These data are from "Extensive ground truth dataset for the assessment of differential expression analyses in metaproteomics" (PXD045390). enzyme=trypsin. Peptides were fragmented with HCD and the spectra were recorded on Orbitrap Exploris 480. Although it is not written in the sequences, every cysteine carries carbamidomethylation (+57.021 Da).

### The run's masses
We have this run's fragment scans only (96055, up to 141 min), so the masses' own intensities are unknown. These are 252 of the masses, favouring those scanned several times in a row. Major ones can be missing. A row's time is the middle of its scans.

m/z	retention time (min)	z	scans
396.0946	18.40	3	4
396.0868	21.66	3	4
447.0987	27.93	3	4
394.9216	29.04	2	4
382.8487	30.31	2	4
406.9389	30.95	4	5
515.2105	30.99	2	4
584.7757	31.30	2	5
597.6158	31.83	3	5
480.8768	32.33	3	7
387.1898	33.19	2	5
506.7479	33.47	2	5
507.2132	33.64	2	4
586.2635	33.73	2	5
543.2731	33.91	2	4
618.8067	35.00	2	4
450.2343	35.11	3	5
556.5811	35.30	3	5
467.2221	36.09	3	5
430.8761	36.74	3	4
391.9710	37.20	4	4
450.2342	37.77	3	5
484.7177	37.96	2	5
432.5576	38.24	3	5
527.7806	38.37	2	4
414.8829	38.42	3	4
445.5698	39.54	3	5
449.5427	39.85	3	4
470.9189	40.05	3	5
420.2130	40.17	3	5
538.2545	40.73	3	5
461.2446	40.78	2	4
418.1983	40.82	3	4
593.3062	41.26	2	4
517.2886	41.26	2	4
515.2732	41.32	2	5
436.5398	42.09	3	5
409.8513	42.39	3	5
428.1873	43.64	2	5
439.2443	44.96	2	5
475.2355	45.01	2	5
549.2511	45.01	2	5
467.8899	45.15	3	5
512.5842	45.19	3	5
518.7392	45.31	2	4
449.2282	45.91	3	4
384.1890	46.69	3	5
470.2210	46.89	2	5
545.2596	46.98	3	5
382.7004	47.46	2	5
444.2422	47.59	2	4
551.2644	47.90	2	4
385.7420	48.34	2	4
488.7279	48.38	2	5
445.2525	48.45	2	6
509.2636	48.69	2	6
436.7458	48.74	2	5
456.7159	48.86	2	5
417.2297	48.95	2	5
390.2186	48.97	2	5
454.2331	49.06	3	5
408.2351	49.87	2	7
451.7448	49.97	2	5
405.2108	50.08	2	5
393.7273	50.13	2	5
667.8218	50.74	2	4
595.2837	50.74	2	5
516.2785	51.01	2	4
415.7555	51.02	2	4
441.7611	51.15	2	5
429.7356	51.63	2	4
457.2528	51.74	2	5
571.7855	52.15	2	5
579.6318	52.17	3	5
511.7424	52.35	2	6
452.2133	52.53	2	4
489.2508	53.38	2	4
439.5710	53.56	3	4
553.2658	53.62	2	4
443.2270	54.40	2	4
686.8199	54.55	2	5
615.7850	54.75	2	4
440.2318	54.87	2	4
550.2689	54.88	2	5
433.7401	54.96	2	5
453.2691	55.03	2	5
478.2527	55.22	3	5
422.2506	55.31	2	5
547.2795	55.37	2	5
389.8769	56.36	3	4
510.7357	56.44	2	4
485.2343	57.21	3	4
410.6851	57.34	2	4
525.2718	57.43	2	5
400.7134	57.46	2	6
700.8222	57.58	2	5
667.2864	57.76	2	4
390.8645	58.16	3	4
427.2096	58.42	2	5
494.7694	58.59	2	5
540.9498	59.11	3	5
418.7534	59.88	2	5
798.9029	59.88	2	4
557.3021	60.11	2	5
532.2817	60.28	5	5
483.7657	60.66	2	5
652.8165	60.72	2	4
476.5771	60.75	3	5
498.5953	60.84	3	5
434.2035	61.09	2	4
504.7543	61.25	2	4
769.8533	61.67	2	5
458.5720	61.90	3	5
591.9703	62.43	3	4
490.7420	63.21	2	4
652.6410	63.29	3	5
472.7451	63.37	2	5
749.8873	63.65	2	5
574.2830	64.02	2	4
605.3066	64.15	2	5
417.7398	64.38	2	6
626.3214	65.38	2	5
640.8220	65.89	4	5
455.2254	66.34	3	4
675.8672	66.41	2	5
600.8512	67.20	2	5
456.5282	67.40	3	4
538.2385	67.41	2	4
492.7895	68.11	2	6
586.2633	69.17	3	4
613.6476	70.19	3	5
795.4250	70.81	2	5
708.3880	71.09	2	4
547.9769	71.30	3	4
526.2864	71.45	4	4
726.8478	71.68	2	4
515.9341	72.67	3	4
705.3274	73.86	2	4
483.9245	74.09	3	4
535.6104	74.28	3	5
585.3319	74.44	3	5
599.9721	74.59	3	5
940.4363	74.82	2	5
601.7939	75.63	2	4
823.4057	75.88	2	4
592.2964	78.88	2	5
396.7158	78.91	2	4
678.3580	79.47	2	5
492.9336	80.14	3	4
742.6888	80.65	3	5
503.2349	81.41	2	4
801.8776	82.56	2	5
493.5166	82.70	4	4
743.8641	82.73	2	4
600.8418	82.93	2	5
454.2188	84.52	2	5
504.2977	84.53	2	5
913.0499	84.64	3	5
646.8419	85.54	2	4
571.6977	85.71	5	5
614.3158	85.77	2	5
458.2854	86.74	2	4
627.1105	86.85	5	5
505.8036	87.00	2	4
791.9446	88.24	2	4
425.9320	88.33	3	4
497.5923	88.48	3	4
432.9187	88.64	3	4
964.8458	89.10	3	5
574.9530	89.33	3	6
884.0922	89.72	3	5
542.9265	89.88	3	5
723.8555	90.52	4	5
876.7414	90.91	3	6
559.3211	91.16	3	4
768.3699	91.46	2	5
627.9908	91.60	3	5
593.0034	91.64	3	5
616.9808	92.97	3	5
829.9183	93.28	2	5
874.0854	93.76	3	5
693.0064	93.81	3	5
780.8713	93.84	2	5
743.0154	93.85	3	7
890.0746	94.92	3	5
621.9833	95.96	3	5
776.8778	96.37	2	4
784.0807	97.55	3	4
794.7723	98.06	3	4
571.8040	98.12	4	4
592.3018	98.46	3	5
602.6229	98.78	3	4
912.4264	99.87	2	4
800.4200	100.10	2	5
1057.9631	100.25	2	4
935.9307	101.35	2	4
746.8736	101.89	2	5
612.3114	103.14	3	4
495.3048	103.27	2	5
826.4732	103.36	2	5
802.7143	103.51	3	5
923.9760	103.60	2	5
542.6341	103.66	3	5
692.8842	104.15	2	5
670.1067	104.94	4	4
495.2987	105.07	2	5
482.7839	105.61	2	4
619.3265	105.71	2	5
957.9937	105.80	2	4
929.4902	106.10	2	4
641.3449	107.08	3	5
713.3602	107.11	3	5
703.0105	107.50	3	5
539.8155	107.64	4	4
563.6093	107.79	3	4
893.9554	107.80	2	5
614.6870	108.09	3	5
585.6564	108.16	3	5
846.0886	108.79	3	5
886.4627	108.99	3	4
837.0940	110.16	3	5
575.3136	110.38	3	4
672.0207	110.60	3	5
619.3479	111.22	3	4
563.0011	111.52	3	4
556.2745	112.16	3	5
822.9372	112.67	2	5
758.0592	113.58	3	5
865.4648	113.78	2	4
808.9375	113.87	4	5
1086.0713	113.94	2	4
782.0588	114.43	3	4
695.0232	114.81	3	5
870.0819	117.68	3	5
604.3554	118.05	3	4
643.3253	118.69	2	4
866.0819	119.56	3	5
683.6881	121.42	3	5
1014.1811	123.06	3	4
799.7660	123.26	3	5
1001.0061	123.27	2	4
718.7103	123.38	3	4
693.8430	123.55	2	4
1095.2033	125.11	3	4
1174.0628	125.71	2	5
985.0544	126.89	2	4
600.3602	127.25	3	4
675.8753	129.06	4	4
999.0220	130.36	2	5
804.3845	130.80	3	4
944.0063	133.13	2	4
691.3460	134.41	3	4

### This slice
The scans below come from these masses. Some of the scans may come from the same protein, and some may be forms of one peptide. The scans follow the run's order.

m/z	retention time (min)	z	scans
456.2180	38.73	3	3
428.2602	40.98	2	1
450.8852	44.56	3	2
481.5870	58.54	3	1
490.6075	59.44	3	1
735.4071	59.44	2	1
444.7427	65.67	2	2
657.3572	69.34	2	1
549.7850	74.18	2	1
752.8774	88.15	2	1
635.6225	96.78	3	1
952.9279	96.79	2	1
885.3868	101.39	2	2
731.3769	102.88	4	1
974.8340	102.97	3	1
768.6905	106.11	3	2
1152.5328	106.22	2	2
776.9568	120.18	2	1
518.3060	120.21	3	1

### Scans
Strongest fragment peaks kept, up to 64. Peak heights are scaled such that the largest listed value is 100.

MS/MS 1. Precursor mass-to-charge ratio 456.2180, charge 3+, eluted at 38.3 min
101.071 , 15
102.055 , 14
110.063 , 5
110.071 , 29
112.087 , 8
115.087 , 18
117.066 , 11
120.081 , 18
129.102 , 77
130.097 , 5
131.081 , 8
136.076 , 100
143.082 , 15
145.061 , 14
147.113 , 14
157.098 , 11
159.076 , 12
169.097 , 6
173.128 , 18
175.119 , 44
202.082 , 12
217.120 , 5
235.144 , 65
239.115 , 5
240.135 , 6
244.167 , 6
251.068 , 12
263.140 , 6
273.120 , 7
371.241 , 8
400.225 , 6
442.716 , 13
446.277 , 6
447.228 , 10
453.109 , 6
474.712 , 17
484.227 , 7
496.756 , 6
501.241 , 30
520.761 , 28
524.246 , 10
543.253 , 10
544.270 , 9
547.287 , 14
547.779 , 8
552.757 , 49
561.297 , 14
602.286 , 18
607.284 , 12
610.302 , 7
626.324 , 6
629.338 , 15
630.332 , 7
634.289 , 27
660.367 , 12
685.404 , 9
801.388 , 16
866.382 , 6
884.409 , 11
Annotation:
175.119 y1
501.241 y4
629.338 y5
801.388 y7
474.712 y8++
524.246 y9++
552.757 y10++
634.289 y11++
263.140 b2
273.120 y2-NH3
442.716 y8-CH4SO++
520.761 y10-CH4SO++
602.286 y11-CH4SO++
235.144 a2
112.087 immonium R-NH3
136.076 immonium Y
Ranking:
- VYGVM[Oxidation]GDKPNDR [0.99]
Source protein: Aldo/keto reductase (RL0874, Q1MKY4, Rhizobium johnstonii)

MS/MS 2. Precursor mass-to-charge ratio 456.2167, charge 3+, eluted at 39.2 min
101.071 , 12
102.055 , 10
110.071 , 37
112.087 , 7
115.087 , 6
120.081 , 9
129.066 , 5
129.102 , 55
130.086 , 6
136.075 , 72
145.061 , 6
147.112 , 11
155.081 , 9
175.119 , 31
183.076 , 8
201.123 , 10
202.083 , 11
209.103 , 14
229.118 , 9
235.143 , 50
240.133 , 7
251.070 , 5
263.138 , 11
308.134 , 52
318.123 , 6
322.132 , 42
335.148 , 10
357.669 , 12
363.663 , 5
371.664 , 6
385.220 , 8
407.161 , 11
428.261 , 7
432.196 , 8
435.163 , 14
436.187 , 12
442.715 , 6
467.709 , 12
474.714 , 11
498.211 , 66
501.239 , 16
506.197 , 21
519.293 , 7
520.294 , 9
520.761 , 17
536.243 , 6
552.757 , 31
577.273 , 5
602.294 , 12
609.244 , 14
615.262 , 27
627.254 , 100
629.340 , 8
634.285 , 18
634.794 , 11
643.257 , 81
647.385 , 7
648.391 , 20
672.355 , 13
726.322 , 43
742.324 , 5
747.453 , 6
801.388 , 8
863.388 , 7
The same precursor as scan 1. Shared peaks include scan 1's b2, y1, y4, y5, y7, y8++, y10++ and y11++.
Annotation:
175.119 y1
501.239 y4
629.340 y5
801.388 y7
474.714 y8++
552.757 y10++
634.285 y11++
263.138 b2
442.715 y8-CH4SO++
520.761 y10-CH4SO++
602.294 y11-CH4SO++
235.143 a2
112.087 immonium R-NH3
136.075 immonium Y
Ranking:
- VYGVM[Oxidation]GDKPNDR [0.99]
Source protein: Aldo/keto reductase (RL0874, Q1MKY4, Rhizobium johnstonii)

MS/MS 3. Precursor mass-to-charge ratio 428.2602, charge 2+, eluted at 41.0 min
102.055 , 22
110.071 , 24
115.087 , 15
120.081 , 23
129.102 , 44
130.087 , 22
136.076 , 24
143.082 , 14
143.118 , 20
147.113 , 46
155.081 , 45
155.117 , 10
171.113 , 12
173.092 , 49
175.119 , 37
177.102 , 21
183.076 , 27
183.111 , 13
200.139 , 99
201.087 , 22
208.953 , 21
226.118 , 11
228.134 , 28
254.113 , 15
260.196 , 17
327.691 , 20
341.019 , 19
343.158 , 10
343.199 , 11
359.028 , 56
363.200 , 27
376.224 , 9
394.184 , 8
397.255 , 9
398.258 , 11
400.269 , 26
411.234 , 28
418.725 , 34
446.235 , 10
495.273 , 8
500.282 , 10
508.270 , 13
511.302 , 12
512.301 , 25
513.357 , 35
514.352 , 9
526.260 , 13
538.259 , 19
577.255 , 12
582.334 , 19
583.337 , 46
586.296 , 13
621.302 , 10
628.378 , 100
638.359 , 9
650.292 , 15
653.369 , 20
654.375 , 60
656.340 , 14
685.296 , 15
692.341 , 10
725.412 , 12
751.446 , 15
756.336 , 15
Annotation:
147.113 y1
400.269 y3
513.357 y4
628.378 y5
228.134 b2
343.158 b3
129.102 y1-H2O
130.087 y1-NH3
200.139 a2
Ranking:
- NLDIPRK [0.40]
- none of these [0.60]
Source protein: Aldo/keto reductase (RL0874, Q1MKY4, Rhizobium johnstonii), if the peptide is right

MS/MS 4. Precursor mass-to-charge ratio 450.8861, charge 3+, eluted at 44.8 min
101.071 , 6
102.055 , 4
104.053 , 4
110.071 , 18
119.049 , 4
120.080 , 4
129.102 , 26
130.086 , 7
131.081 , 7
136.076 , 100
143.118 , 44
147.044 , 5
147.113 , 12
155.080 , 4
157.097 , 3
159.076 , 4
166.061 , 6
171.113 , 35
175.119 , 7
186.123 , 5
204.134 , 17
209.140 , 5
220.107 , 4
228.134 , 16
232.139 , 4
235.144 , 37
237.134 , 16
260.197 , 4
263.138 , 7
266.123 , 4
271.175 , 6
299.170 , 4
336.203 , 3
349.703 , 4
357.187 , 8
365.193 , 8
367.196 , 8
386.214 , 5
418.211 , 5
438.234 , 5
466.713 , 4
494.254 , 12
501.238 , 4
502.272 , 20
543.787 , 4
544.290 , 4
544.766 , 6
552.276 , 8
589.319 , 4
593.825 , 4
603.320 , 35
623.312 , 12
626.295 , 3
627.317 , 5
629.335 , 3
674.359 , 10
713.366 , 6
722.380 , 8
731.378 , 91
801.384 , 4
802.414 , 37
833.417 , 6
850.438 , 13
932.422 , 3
Relative to scan 2, the neutral mass is about 15.99 Da lighter. Shared peaks include that scan's b2, y1, y4, y5 and y7. Shifted by that mass, divided by the ion's charge: scan 2's y8++ to 466.713, y10++ to 544.766, y11++ to 626.295.
Annotation:
175.119 y1
501.238 y4
629.335 y5
801.384 y7
932.422 y8
466.713 y8++
544.766 y10++
626.295 y11++
263.138 b2
235.144 a2
104.053 immonium M
136.076 immonium Y
Ranking:
- VYGVMGDKPNDR [0.99]
Source protein: Aldo/keto reductase (RL0874, Q1MKY4, Rhizobium johnstonii)
Likely also present: YVVHQVANAYGK (3+, m/z 450.24): y1 147.113, y2 204.134, y3 367.196, y4 438.234, y5 552.276, y6 623.312, y7 722.380, y8 850.438

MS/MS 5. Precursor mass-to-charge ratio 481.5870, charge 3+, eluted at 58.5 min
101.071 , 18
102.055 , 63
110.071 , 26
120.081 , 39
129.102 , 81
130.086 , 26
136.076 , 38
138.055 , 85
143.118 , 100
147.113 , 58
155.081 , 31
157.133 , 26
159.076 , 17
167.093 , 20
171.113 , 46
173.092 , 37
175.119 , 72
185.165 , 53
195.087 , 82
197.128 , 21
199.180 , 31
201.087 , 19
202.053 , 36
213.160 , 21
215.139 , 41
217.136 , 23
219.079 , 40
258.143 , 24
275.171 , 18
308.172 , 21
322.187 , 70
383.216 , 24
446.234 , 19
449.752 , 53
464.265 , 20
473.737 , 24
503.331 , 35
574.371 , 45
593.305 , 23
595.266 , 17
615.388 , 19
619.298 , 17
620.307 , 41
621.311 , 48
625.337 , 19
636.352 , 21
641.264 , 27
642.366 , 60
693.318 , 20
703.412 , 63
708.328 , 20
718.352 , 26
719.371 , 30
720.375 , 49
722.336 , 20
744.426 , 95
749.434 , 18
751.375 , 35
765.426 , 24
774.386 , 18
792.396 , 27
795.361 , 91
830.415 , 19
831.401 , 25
Annotation:
175.119 y1
503.331 y4
574.371 y5
703.412 y6
195.087 b2
308.172 b3
641.264 b6
722.336 b7-H2O
167.093 a2
102.055 immonium E
110.071 immonium H
Ranking:
- GHIMDSVEASLKR [0.99]
Source protein: Aldo/keto reductase (RL0874, Q1MKY4, Rhizobium johnstonii)

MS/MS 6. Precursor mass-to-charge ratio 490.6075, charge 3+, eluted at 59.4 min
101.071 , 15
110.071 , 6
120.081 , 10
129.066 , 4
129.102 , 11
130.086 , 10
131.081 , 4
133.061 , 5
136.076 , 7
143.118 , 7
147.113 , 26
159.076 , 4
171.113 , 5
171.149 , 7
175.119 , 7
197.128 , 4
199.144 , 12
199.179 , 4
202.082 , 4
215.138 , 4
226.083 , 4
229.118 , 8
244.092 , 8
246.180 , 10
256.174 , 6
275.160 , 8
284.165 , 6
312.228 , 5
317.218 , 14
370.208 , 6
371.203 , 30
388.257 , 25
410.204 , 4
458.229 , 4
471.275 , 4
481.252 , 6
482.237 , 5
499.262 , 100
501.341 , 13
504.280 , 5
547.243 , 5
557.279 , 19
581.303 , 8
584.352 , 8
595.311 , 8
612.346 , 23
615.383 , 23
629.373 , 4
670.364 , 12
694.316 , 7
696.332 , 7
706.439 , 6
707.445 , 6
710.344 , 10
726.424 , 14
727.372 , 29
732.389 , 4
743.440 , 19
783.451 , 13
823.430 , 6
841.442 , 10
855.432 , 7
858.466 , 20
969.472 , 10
Annotation:
147.113 y1
246.180 y2
317.218 y3
388.257 y4
501.341 y5
615.383 y6
743.440 y7
858.466 y8
256.174 b2
371.203 b3
499.262 b4
612.346 b5
727.372 b6
855.432 b7
969.472 b8
129.102 y1-H2O
130.086 y1-NH3
841.442 y8-NH3
120.081 b2-NH3++
481.252 b4-H2O
482.237 b4-NH3
710.344 b6-NH3
584.352 a5
143.118 internal AV-CO
171.113 internal AV
229.118 internal LD
244.092 internal DQ
370.208 internal NLAA
101.071 immonium Q
Ranking:
- RVDQLDQNLAAVK [0.99]
Source protein: Aldo/keto reductase (RL0874, Q1MKY4, Rhizobium johnstonii)
Likely also present: VVILGGGPNR (2+, m/z 491.30): y1 175.119, b2 199.144, b3 312.228, y6 557.279, y7 670.364, y8 783.451

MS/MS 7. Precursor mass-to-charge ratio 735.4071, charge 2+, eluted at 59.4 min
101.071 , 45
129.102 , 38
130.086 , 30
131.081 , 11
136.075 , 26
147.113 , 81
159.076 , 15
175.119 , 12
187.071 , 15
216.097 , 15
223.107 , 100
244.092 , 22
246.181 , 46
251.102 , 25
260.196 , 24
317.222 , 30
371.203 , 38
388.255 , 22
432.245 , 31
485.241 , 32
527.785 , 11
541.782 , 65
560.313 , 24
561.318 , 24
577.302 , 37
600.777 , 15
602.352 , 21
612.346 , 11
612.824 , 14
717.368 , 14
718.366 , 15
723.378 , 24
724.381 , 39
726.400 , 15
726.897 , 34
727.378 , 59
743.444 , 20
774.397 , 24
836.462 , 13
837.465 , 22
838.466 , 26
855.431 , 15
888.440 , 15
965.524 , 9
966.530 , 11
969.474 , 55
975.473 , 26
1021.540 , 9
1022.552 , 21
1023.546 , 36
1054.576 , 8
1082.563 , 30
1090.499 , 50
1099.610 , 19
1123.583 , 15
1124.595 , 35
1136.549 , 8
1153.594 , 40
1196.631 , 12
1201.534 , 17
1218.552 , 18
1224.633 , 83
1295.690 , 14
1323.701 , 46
Same neutral mass as scan 6, at another charge and at about the same time. The peaks in common include scan 6's b6, b7, b8, y1, y2, y3, y4 and y7.
Annotation:
147.113 y1
246.181 y2
317.222 y3
388.255 y4
743.444 y7
1099.610 y10
371.203 b3
612.346 b5
727.378 b6
855.431 b7
969.474 b8
485.241 b8++
1082.563 b9
541.782 b9++
1153.594 b10
577.302 b10++
1224.633 b11
612.824 b11++
1323.701 b12
129.102 y1-H2O
130.086 y1-NH3
1196.631 y11-H2O
1295.690 y12-H2O
726.400 prec-H2O++
726.897 prec-NH3++
216.097 internal DQ-CO
244.092 internal DQ
101.071 immonium Q
Ranking:
- RVDQLDQNLAAVK [0.99]
Source protein: Aldo/keto reductase (RL0874, Q1MKY4, Rhizobium johnstonii)
Likely also present: SYQDSNGDGIGDLK (2+, m/z 734.83): b2 251.102, y2 260.196, y4 432.245, y6 602.352, y8 774.397, y9 888.440, y10 975.473, y11 1090.499, y12 1218.552

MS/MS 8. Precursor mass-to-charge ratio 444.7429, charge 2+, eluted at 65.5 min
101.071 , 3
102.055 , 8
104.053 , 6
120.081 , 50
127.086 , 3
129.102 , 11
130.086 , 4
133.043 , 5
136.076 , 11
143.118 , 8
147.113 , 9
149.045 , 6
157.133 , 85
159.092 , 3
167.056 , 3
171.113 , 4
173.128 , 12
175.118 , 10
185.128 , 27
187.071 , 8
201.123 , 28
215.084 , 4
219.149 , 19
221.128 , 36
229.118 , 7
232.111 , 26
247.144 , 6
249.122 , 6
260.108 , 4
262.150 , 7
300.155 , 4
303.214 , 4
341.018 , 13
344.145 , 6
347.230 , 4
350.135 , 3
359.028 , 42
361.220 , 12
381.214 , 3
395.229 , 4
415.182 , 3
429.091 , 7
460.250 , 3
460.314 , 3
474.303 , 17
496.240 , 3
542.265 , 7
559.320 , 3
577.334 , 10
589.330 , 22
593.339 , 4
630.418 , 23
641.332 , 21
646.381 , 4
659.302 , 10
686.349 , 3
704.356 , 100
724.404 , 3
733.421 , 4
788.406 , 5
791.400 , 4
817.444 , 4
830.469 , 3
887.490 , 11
Annotation:
175.118 y1
262.150 y2
361.220 y3
474.303 y4
589.330 y5
704.356 y6
817.444 y7
185.128 b2
300.155 b3
415.182 b4
686.349 y6-H2O
157.133 a2
344.145 internal LDD
Ranking:
- ALDDLVSR [0.99]
Source protein: Aldo/keto reductase (RL0874, Q1MKY4, Rhizobium johnstonii)

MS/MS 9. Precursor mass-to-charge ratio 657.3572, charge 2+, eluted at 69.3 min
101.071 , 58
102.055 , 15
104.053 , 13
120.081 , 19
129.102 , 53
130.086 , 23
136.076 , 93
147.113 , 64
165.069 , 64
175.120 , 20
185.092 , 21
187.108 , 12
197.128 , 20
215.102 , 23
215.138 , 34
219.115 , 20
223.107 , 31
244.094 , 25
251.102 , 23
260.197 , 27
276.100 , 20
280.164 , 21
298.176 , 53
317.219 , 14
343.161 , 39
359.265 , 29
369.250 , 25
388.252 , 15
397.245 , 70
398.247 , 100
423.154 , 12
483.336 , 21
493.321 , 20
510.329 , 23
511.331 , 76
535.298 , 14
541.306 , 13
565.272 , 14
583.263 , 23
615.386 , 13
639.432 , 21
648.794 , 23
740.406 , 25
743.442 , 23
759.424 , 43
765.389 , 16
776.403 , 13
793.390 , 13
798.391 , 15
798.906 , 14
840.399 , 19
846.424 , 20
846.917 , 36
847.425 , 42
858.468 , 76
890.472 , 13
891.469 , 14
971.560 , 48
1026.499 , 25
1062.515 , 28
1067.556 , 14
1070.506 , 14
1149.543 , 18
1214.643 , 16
Relative to scan 7, this peptide measures about 156.10 Da lighter. The peaks in common include that scan's y1, y3, y4 and y7. Shifted by that mass: scan 7's b3 to 215.102 (b2 here).
Annotation:
147.113 y1
317.219 y3
388.252 y4
615.386 y6
743.442 y7
858.468 y8
971.560 y9
1214.643 y11
215.102 b2
343.161 b3
129.102 y1-H2O
130.086 y1-NH3
541.306 y10-H2O++
187.108 a2
101.071 immonium Q
Ranking:
- VDQLDQNLAAVK [0.99]
Source protein: Aldo/keto reductase (RL0874, Q1MKY4, Rhizobium johnstonii)
Likely also present: YSGDMPVDTLSK (2+, m/z 656.81): b2 251.102, b4 423.154, y7 759.424, y8 890.472, y10 1062.515, y11 1149.543

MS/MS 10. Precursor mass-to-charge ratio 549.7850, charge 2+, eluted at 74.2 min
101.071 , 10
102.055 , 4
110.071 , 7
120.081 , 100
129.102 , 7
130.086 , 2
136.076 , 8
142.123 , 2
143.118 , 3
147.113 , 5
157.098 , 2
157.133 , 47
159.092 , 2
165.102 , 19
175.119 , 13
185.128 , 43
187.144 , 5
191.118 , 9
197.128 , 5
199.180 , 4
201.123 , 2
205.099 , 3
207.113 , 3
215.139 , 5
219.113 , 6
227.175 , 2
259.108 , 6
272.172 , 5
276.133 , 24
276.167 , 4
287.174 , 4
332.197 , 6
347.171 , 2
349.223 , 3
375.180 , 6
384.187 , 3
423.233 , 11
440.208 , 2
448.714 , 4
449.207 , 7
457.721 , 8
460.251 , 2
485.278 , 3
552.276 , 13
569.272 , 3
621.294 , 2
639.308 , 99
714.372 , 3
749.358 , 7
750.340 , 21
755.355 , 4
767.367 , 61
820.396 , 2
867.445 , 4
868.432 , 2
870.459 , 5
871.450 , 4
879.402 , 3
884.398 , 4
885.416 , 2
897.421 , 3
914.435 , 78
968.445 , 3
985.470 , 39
Annotation:
175.119 y1
276.167 y2
423.233 y3
552.276 y4
639.308 y5
767.367 y6
384.187 y6++
914.435 y7
457.721 y7++
985.470 y8
185.128 b2
332.197 b3
460.251 b4
621.294 y5-H2O
749.358 y6-H2O
750.340 y6-NH3
375.180 y6-H2O++
448.714 y7-H2O++
449.207 y7-NH3++
968.445 y8-NH3
157.133 a2
191.118 internal AF-CO
219.113 internal AF
276.133 internal FQ
347.171 internal AFQ
101.071 immonium Q
102.055 immonium E
120.081 immonium F
Ranking:
- LAFQSEFTR [0.99]
Source protein: Replicative DNA helicase (dnaC, Q1MJ14, Rhizobium johnstonii)

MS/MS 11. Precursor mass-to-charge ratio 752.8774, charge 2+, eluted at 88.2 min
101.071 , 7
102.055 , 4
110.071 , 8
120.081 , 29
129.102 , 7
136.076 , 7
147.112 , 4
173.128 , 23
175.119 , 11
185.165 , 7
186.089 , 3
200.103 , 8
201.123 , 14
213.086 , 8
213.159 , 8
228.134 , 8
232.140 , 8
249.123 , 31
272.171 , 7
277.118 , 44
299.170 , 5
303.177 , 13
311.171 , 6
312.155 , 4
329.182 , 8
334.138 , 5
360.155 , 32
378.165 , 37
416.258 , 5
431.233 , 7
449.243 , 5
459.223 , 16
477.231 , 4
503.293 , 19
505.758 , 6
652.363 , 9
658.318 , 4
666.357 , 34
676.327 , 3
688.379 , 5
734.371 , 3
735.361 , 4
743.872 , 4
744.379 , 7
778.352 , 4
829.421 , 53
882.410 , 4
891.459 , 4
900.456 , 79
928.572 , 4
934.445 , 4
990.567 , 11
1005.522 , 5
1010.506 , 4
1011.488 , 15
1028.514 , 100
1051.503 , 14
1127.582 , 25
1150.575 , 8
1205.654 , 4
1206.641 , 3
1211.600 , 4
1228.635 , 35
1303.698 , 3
Annotation:
175.119 y1
232.140 y2
303.177 y3
416.258 y4
503.293 y5
666.357 y6
829.421 y7
900.456 y8
1028.514 y9
1127.582 y10
1228.635 y11
277.118 b2
378.165 b3
477.231 b4
676.327 b6
1010.506 y9-H2O
1011.488 y9-NH3
505.758 y9-H2O++
1211.600 y11-NH3
360.155 b3-H2O
459.223 b4-H2O
658.318 b6-H2O
249.123 a2
743.872 prec-H2O++
173.128 internal TV-CO
200.103 internal QA
201.123 internal TV
228.134 internal VQ
299.170 internal VQA
311.171 internal TVQ-H2O
329.182 internal TVQ
101.071 immonium Q
102.055 immonium E
120.081 immonium F
136.076 immonium Y
Ranking:
- FETVQAYYSIAGR [0.99]
Source protein: Aldo/keto reductase (RL0874, Q1MKY4, Rhizobium johnstonii)

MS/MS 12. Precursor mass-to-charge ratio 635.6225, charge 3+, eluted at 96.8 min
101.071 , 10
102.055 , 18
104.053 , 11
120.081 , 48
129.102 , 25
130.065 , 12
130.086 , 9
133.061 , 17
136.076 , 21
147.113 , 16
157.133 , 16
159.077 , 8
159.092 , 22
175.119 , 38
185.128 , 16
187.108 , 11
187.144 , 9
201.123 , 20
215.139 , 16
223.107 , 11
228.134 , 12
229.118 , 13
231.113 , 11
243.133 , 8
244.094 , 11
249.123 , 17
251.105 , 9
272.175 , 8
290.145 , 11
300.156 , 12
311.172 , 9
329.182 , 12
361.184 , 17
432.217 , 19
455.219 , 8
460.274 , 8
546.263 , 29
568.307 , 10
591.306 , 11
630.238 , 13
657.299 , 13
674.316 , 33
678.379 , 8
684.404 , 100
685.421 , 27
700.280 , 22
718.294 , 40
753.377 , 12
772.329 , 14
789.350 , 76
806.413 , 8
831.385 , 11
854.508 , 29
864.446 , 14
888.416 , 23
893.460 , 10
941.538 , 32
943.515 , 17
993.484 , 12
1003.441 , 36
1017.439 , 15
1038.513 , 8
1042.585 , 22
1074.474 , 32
Annotation:
175.119 y1
290.145 y2
361.184 y3
432.217 y4
546.263 y5
674.316 y6
789.350 y7
888.416 y8
1003.441 y9
1074.474 y10
718.294 b7
831.385 b8
1017.439 b10
657.299 y6-NH3
772.329 y7-NH3
630.238 b6-NH3
700.280 b7-H2O
101.071 a1
300.156 internal IAD
104.053 immonium M
159.092 immonium W
Ranking:
- QGSMWGAIADVDQNAADR [0.99]
Source protein: Aldo/keto reductase (RL0874, Q1MKY4, Rhizobium johnstonii)
Likely also present: GGITSGIPADLIR (2+, m/z 635.36): b3 228.134, b4 329.182, y6 684.404, y8 854.508, y9 941.538, y10 1042.585

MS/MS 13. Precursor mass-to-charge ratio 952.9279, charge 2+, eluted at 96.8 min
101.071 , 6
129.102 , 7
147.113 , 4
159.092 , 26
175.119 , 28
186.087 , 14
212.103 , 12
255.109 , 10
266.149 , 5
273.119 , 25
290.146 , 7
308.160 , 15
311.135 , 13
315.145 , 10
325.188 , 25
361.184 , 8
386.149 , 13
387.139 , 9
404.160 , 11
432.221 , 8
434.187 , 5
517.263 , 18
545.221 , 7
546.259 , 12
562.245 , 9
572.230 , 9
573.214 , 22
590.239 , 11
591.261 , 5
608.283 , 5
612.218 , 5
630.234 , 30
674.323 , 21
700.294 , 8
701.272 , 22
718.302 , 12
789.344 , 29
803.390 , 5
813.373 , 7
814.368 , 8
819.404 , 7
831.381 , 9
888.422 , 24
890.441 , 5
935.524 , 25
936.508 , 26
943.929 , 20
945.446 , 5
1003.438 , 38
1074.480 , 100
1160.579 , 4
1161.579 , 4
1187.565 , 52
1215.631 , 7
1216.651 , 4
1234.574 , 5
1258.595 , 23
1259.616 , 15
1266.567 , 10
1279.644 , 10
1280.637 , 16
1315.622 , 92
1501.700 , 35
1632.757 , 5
The same neutral mass as scan 12, at another charge and at about the same time. Recurring here: scan 12's y3, y4, y5, y6, y7, y8, y9 and y10.
Annotation:
175.119 y1
290.146 y2
361.184 y3
432.221 y4
546.259 y5
674.323 y6
789.344 y7
888.422 y8
1003.438 y9
1074.480 y10
1187.565 y11
1258.595 y12
1315.622 y13
1501.700 y14
1632.757 y15
186.087 b2
273.119 b3
404.160 b4
590.239 b5
718.302 b7
831.381 b8
255.109 b3-H2O
386.149 b4-H2O
572.230 b5-H2O
573.214 b5-NH3
630.234 b6-NH3
700.294 b7-H2O
701.272 b7-NH3
813.373 b8-H2O
101.071 a1
562.245 a5
803.390 a8
943.929 prec-H2O++
315.145 internal WGA
159.092 immonium W
Ranking:
- QGSMWGAIADVDQNAADR [0.99]
Source protein: Aldo/keto reductase (RL0874, Q1MKY4, Rhizobium johnstonii)

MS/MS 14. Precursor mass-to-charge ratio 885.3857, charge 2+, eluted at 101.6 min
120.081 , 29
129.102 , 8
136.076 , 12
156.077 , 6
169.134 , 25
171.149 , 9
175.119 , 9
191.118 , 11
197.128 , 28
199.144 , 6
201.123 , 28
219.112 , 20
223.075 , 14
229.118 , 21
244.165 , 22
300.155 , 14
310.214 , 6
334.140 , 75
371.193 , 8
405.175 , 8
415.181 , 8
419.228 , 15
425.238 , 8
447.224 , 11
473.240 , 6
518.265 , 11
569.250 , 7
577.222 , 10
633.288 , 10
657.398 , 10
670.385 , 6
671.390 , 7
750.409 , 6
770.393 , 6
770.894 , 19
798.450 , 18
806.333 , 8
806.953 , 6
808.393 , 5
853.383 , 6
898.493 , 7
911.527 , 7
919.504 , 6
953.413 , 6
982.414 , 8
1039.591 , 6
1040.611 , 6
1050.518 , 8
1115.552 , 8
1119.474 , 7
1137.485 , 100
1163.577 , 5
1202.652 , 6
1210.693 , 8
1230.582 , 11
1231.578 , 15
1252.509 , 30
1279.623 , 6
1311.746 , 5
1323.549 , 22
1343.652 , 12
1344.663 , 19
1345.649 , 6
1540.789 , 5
Annotation:
156.077 y1
577.222 y4
806.333 y6
1137.485 y9
569.250 y9++
1252.509 y10
1323.549 y11
219.112 b2
334.140 b3
447.224 b4
518.265 b5
633.288 b6
1119.474 y9-H2O
191.118 a2
419.228 a4
201.123 internal DL-CO
229.118 internal DL
300.155 internal ADL
371.193 internal ADLA
415.181 internal DLAD
120.081 immonium F
136.076 immonium Y
Ranking:
- FADLADPSFTQYEEH [0.99]
Source protein: Replicative DNA helicase (dnaC, Q1MJ14, Rhizobium johnstonii)

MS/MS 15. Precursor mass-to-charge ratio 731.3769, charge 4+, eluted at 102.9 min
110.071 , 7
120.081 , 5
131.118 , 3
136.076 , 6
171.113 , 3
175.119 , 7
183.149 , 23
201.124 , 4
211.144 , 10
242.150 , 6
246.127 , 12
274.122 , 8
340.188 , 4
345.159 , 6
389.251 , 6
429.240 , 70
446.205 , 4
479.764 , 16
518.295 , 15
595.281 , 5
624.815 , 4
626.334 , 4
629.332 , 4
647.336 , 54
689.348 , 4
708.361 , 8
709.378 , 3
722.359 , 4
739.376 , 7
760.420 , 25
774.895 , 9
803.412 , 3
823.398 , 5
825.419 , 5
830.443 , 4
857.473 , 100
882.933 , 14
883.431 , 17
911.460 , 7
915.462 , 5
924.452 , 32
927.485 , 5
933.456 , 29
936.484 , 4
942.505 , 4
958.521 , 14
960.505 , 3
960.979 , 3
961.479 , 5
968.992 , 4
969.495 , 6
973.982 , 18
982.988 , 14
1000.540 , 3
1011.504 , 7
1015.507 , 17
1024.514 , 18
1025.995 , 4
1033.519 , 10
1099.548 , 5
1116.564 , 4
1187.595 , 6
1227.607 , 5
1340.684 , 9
Annotation:
175.119 y1
389.251 y3
518.295 y4
647.336 y5
760.420 y6
857.473 y7
429.240 y7++
958.521 y8
479.764 y8++
242.150 b2
595.281 b5
823.398 b7
936.484 b8
1099.548 b9
1227.607 b10
1340.684 b11
739.376 b12++
774.895 b13++
825.419 b14++
882.933 b15++
933.456 b16++
982.988 b17++
1033.519 b18++
689.348 b18+++
629.332 y5-H2O
924.452 b16-H2O++
973.982 b17-H2O++
1024.514 b18-H2O++
183.149 internal PI-CO
201.124 internal TV
211.144 internal PI
340.188 internal PIE
110.071 immonium H
136.076 immonium Y
883.431 b15++ isotope
Ranking:
- LQTDHIDLYQIHATDTVTPIEETLR [0.99]
Source protein: Aldo/keto reductase (RL0874, Q1MKY4, Rhizobium johnstonii)
Likely also present: CIATPDMMPLVGR (2+, m/z 730.85): b2 274.122, b3 345.159, b4 446.205, y9 1015.507, y11 1187.595

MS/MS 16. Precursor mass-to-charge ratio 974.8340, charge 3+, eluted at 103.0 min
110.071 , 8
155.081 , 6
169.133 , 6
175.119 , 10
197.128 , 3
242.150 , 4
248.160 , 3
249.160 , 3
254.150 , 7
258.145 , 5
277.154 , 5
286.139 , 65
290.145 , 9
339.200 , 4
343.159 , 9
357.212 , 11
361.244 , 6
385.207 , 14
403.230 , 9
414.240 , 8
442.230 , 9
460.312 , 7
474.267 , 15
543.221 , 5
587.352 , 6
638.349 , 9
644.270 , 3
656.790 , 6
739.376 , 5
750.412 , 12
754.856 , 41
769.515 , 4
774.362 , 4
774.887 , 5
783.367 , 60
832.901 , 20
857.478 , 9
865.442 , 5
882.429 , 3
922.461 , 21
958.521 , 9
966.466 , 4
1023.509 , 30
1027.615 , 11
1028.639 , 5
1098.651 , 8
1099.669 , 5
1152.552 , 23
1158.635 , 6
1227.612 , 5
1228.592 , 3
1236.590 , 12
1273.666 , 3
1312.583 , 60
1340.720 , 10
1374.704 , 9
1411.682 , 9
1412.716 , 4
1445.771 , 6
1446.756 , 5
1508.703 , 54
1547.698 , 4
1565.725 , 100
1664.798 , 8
Same neutral mass as scan 15, at another charge and at about the same time. Recurring here: scan 15's b2, b10, b12++, b13++, y1, y7 and y8.
Annotation:
175.119 y1
857.478 y7
958.521 y8
1158.635 y10
1273.666 y11
1374.704 y12
1445.771 y13
242.150 b2
1227.612 b10
739.376 b12++
774.887 b13++
110.071 immonium H
Ranking:
- LQTDHIDLYQIHATDTVTPIEETLR [0.90]
Source protein: Aldo/keto reductase (RL0874, Q1MKY4, Rhizobium johnstonii)
Likely also present: ADVVGPVCETGDYLALDR (2+, m/z 975.47): b3 286.139, y2 290.145, b4 385.207, y3 403.230, b5 442.230, y4 474.267, y5 587.352, b7 638.349, y6 750.412, y7 865.442, y8 922.461, y9 1023.509, y10 1152.552, y11 1312.583, y13 1508.703, b15 1547.698, y14 1565.725, y15 1664.798

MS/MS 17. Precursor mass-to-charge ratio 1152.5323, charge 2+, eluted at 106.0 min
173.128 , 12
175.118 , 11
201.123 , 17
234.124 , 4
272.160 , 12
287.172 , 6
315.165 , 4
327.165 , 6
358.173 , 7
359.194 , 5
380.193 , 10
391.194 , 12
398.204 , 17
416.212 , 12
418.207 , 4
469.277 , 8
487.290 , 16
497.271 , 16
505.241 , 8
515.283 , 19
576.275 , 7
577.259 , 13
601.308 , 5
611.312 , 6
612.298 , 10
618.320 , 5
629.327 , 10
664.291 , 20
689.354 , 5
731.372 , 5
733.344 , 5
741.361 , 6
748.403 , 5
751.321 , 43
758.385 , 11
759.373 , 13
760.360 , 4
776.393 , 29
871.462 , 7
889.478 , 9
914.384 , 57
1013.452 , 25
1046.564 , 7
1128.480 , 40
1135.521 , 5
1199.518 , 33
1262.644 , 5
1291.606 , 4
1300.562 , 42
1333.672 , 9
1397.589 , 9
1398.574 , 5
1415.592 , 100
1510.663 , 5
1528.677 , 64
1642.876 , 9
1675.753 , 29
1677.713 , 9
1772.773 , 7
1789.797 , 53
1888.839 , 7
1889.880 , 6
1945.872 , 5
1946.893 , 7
Annotation:
175.118 y1
391.194 y3
577.259 y5
664.291 y6
751.321 y7
914.384 y8
1013.452 y9
1128.480 y10
1199.518 y11
1300.562 y12
1415.592 y13
1528.677 y14
1675.753 y15
1789.797 y16
1888.839 y17
1945.872 y18
201.123 b2
272.160 b3
359.194 b4
416.212 b5
515.283 b6
629.327 b7
776.393 b8
889.478 b9
1291.606 b13
1397.589 y13-H2O
1398.574 y13-NH3
1510.663 y14-H2O
1772.773 y16-NH3
398.204 b5-H2O
497.271 b6-H2O
611.312 b7-H2O
612.298 b7-NH3
758.385 b8-H2O
759.373 b8-NH3
871.462 b9-H2O
173.128 a2
487.290 a6
748.403 a8
315.165 internal ASGV
358.173 internal SGVN
418.207 internal GVNF
Ranking:
- SLASGVNFIDTADVYSSGESER [0.99]
Source protein: Aldo/keto reductase (RL0874, Q1MKY4, Rhizobium johnstonii)

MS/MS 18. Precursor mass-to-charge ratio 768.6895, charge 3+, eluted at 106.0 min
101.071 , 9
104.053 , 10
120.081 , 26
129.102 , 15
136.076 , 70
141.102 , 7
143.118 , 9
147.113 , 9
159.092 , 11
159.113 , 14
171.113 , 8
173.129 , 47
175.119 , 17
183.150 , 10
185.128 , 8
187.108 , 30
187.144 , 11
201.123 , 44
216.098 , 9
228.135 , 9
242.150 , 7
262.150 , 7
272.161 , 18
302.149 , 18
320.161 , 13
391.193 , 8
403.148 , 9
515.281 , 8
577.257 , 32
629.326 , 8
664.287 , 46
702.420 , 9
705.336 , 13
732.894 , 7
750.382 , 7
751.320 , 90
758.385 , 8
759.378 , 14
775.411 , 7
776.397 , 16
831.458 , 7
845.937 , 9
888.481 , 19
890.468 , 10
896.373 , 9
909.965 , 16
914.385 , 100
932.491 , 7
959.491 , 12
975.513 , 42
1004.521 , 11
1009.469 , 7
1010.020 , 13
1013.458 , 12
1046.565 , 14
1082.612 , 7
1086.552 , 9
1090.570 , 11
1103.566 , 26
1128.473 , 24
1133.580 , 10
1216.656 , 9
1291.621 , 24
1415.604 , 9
Same neutral mass as scan 17, in a different charge state and at about the same time. The peaks in common include that scan's y3, y5, y6, y7, y8, y9, y10 and y13.
Annotation:
175.119 y1
391.193 y3
577.257 y5
664.287 y6
751.320 y7
914.385 y8
1013.458 y9
1128.473 y10
1415.604 y13
201.123 b2
272.161 b3
515.281 b6
629.326 b7
776.397 b8
1291.621 b13
896.373 y8-H2O
758.385 b8-H2O
759.378 b8-NH3
173.129 a2
185.128 internal LA
216.098 internal ASG
403.148 internal DTAD
120.081 immonium F
136.076 immonium Y
Ranking:
- SLASGVNFIDTADVYSSGESER [0.99]
Source protein: Aldo/keto reductase (RL0874, Q1MKY4, Rhizobium johnstonii)

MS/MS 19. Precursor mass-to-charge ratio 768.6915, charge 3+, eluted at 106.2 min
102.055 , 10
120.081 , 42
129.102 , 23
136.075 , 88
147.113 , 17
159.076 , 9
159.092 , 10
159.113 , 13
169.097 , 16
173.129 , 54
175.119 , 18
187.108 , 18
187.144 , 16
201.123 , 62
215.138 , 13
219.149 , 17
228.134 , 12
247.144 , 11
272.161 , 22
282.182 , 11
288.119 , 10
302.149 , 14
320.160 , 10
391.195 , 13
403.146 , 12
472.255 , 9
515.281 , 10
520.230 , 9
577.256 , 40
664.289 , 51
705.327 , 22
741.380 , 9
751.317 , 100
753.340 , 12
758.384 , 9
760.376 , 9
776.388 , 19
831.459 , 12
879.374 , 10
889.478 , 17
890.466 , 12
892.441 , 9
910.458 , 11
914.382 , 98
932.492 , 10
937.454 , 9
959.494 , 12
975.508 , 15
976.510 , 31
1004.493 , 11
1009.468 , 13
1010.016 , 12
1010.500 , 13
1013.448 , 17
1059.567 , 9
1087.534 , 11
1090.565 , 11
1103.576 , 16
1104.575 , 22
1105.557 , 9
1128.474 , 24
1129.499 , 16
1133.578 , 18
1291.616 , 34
The same neutral mass as scan 17, at another charge and at about the same time. The peaks in common include scan 17's y1, y3, y5, y6, y7, y8, y9 and y10.
Annotation:
175.119 y1
391.195 y3
520.230 y4
577.256 y5
664.289 y6
751.317 y7
914.382 y8
1013.448 y9
1128.474 y10
201.123 b2
272.161 b3
515.281 b6
776.388 b8
889.478 b9
1004.493 b10
1105.557 b11
1291.616 b13
758.384 b8-H2O
1087.534 b11-H2O
173.129 a2
976.510 a10
159.076 internal AS
288.119 internal DTA
403.146 internal DTAD
102.055 immonium E
120.081 immonium F
136.075 immonium Y
Ranking:
- SLASGVNFIDTADVYSSGESER [0.99]
Source protein: Aldo/keto reductase (RL0874, Q1MKY4, Rhizobium johnstonii)

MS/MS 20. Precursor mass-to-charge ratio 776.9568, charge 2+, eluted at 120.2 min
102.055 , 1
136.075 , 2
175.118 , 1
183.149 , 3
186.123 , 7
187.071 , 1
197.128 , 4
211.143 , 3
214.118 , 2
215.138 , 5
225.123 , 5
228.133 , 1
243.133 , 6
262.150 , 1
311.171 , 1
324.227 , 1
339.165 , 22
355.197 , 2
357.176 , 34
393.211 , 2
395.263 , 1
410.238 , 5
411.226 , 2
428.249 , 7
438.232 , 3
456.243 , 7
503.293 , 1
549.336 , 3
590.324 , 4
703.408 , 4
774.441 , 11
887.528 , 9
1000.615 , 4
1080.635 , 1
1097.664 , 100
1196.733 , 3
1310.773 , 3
Annotation:
175.118 y1
262.150 y2
503.293 y4
590.324 y5
703.408 y6
774.441 y7
887.528 y8
1000.615 y9
1097.664 y10
549.336 y10++
1196.733 y11
1310.773 y12
243.133 b2
357.176 b3
456.243 b4
1080.635 y10-NH3
225.123 b2-H2O
339.165 b3-H2O
438.232 b4-H2O
102.055 a1
215.138 a2
428.249 a4
183.149 internal PI-CO
186.123 internal NV-CO
197.128 internal VP
211.143 internal PI
214.118 internal NV
228.133 internal LN
311.171 internal NVP
324.227 internal PII
395.263 internal PIIA
Ranking:
- ELNVPIIALSQLSR [0.99]
Source protein: Replicative DNA helicase (dnaC, Q1MJ14, Rhizobium johnstonii)

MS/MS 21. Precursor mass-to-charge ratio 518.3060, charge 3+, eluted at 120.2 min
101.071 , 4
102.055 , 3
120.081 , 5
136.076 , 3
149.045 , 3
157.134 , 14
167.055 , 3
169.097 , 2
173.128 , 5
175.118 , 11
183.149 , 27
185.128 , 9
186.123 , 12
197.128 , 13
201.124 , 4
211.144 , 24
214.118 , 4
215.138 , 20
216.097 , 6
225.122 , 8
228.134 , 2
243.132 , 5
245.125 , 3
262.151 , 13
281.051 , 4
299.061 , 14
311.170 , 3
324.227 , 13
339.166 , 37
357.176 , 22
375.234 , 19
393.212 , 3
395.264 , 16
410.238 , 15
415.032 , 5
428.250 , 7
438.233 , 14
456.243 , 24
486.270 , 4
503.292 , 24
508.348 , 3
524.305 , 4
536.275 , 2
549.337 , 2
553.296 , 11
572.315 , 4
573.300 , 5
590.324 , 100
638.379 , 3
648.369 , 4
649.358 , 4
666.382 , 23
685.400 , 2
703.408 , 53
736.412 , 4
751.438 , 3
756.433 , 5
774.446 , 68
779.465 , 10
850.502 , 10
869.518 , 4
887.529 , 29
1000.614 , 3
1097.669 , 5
Same neutral mass as scan 20, in a different charge state and at about the same time. Recurring here: scan 20's y4, y5, y6, y7, y8, y9, y10 and y10++.
Annotation:
175.118 y1
262.151 y2
375.234 y3
503.292 y4
590.324 y5
703.408 y6
774.446 y7
887.529 y8
1000.614 y9
1097.669 y10
549.337 y10++
243.132 b2
357.176 b3
456.243 b4
553.296 b5
666.382 b6
779.465 b7
850.502 b8
245.125 y2-NH3
486.270 y4-NH3
572.315 y5-H2O
573.300 y5-NH3
685.400 y6-H2O
756.433 y7-H2O
869.518 y8-H2O
225.122 b2-H2O
339.166 b3-H2O
438.233 b4-H2O
536.275 b5-NH3
648.369 b6-H2O
649.358 b6-NH3
102.055 a1
215.138 a2
428.250 a4
157.134 internal IA-CO
173.128 internal LS-CO
183.149 internal PI-CO
185.128 internal IA
186.123 internal NV-CO
197.128 internal VP
201.124 internal LS
211.144 internal PI
214.118 internal NV
216.097 internal SQ
228.134 internal LN
311.170 internal NVP
324.227 internal PII
395.264 internal PIIA
508.348 internal PIIAL
101.071 immonium Q
Ranking:
- ELNVPIIALSQLSR [0.99]
Source protein: Replicative DNA helicase (dnaC, Q1MJ14, Rhizobium johnstonii)

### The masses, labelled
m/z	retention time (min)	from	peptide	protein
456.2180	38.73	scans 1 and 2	VYGVM[Oxidation]GDKPNDR	Aldo/keto reductase (Q1MKY4)
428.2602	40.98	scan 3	NLDIPRK (only a guess)	Aldo/keto reductase (Q1MKY4), if the peptide is right
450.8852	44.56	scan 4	VYGVMGDKPNDR	Aldo/keto reductase (Q1MKY4)
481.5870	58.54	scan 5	GHIMDSVEASLKR	Aldo/keto reductase (Q1MKY4)
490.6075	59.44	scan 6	RVDQLDQNLAAVK	Aldo/keto reductase (Q1MKY4)
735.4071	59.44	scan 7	RVDQLDQNLAAVK	Aldo/keto reductase (Q1MKY4)
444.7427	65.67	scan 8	ALDDLVSR	Aldo/keto reductase (Q1MKY4)
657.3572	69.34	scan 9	VDQLDQNLAAVK	Aldo/keto reductase (Q1MKY4)
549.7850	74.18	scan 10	LAFQSEFTR	dnaC
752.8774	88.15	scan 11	FETVQAYYSIAGR	Aldo/keto reductase (Q1MKY4)
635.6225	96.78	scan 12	QGSMWGAIADVDQNAADR	Aldo/keto reductase (Q1MKY4)
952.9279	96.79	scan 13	QGSMWGAIADVDQNAADR	Aldo/keto reductase (Q1MKY4)
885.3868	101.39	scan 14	FADLADPSFTQYEEH	dnaC
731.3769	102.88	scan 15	LQTDHIDLYQIHATDTVTPIEETLR	Aldo/keto reductase (Q1MKY4)
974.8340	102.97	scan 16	LQTDHIDLYQIHATDTVTPIEETLR	Aldo/keto reductase (Q1MKY4)
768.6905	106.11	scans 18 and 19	SLASGVNFIDTADVYSSGESER	Aldo/keto reductase (Q1MKY4)
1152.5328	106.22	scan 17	SLASGVNFIDTADVYSSGESER	Aldo/keto reductase (Q1MKY4)
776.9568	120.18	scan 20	ELNVPIIALSQLSR	dnaC
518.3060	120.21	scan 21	ELNVPIIALSQLSR	dnaC

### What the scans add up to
- Scans 1, 2, 4, 5, 6, 7, 8, 9, 11, 12, 13, 15, 16, 17, 18 and 19: 9 peptides of Aldo/keto reductase (RL0874, Q1MKY4, Rhizobium johnstonii). These scans cover residues 28-45, 50-71, 93-104, 109-154, 185-197 and 295-307 of its 349 residues. Scan 3 may belong here too.
- Scans 10, 14, 20 and 21: 3 peptides of Replicative DNA helicase (dnaC, Q1MJ14, Rhizobium johnstonii). These scans cover residues 393-406 and 488-511 of its 511 residues.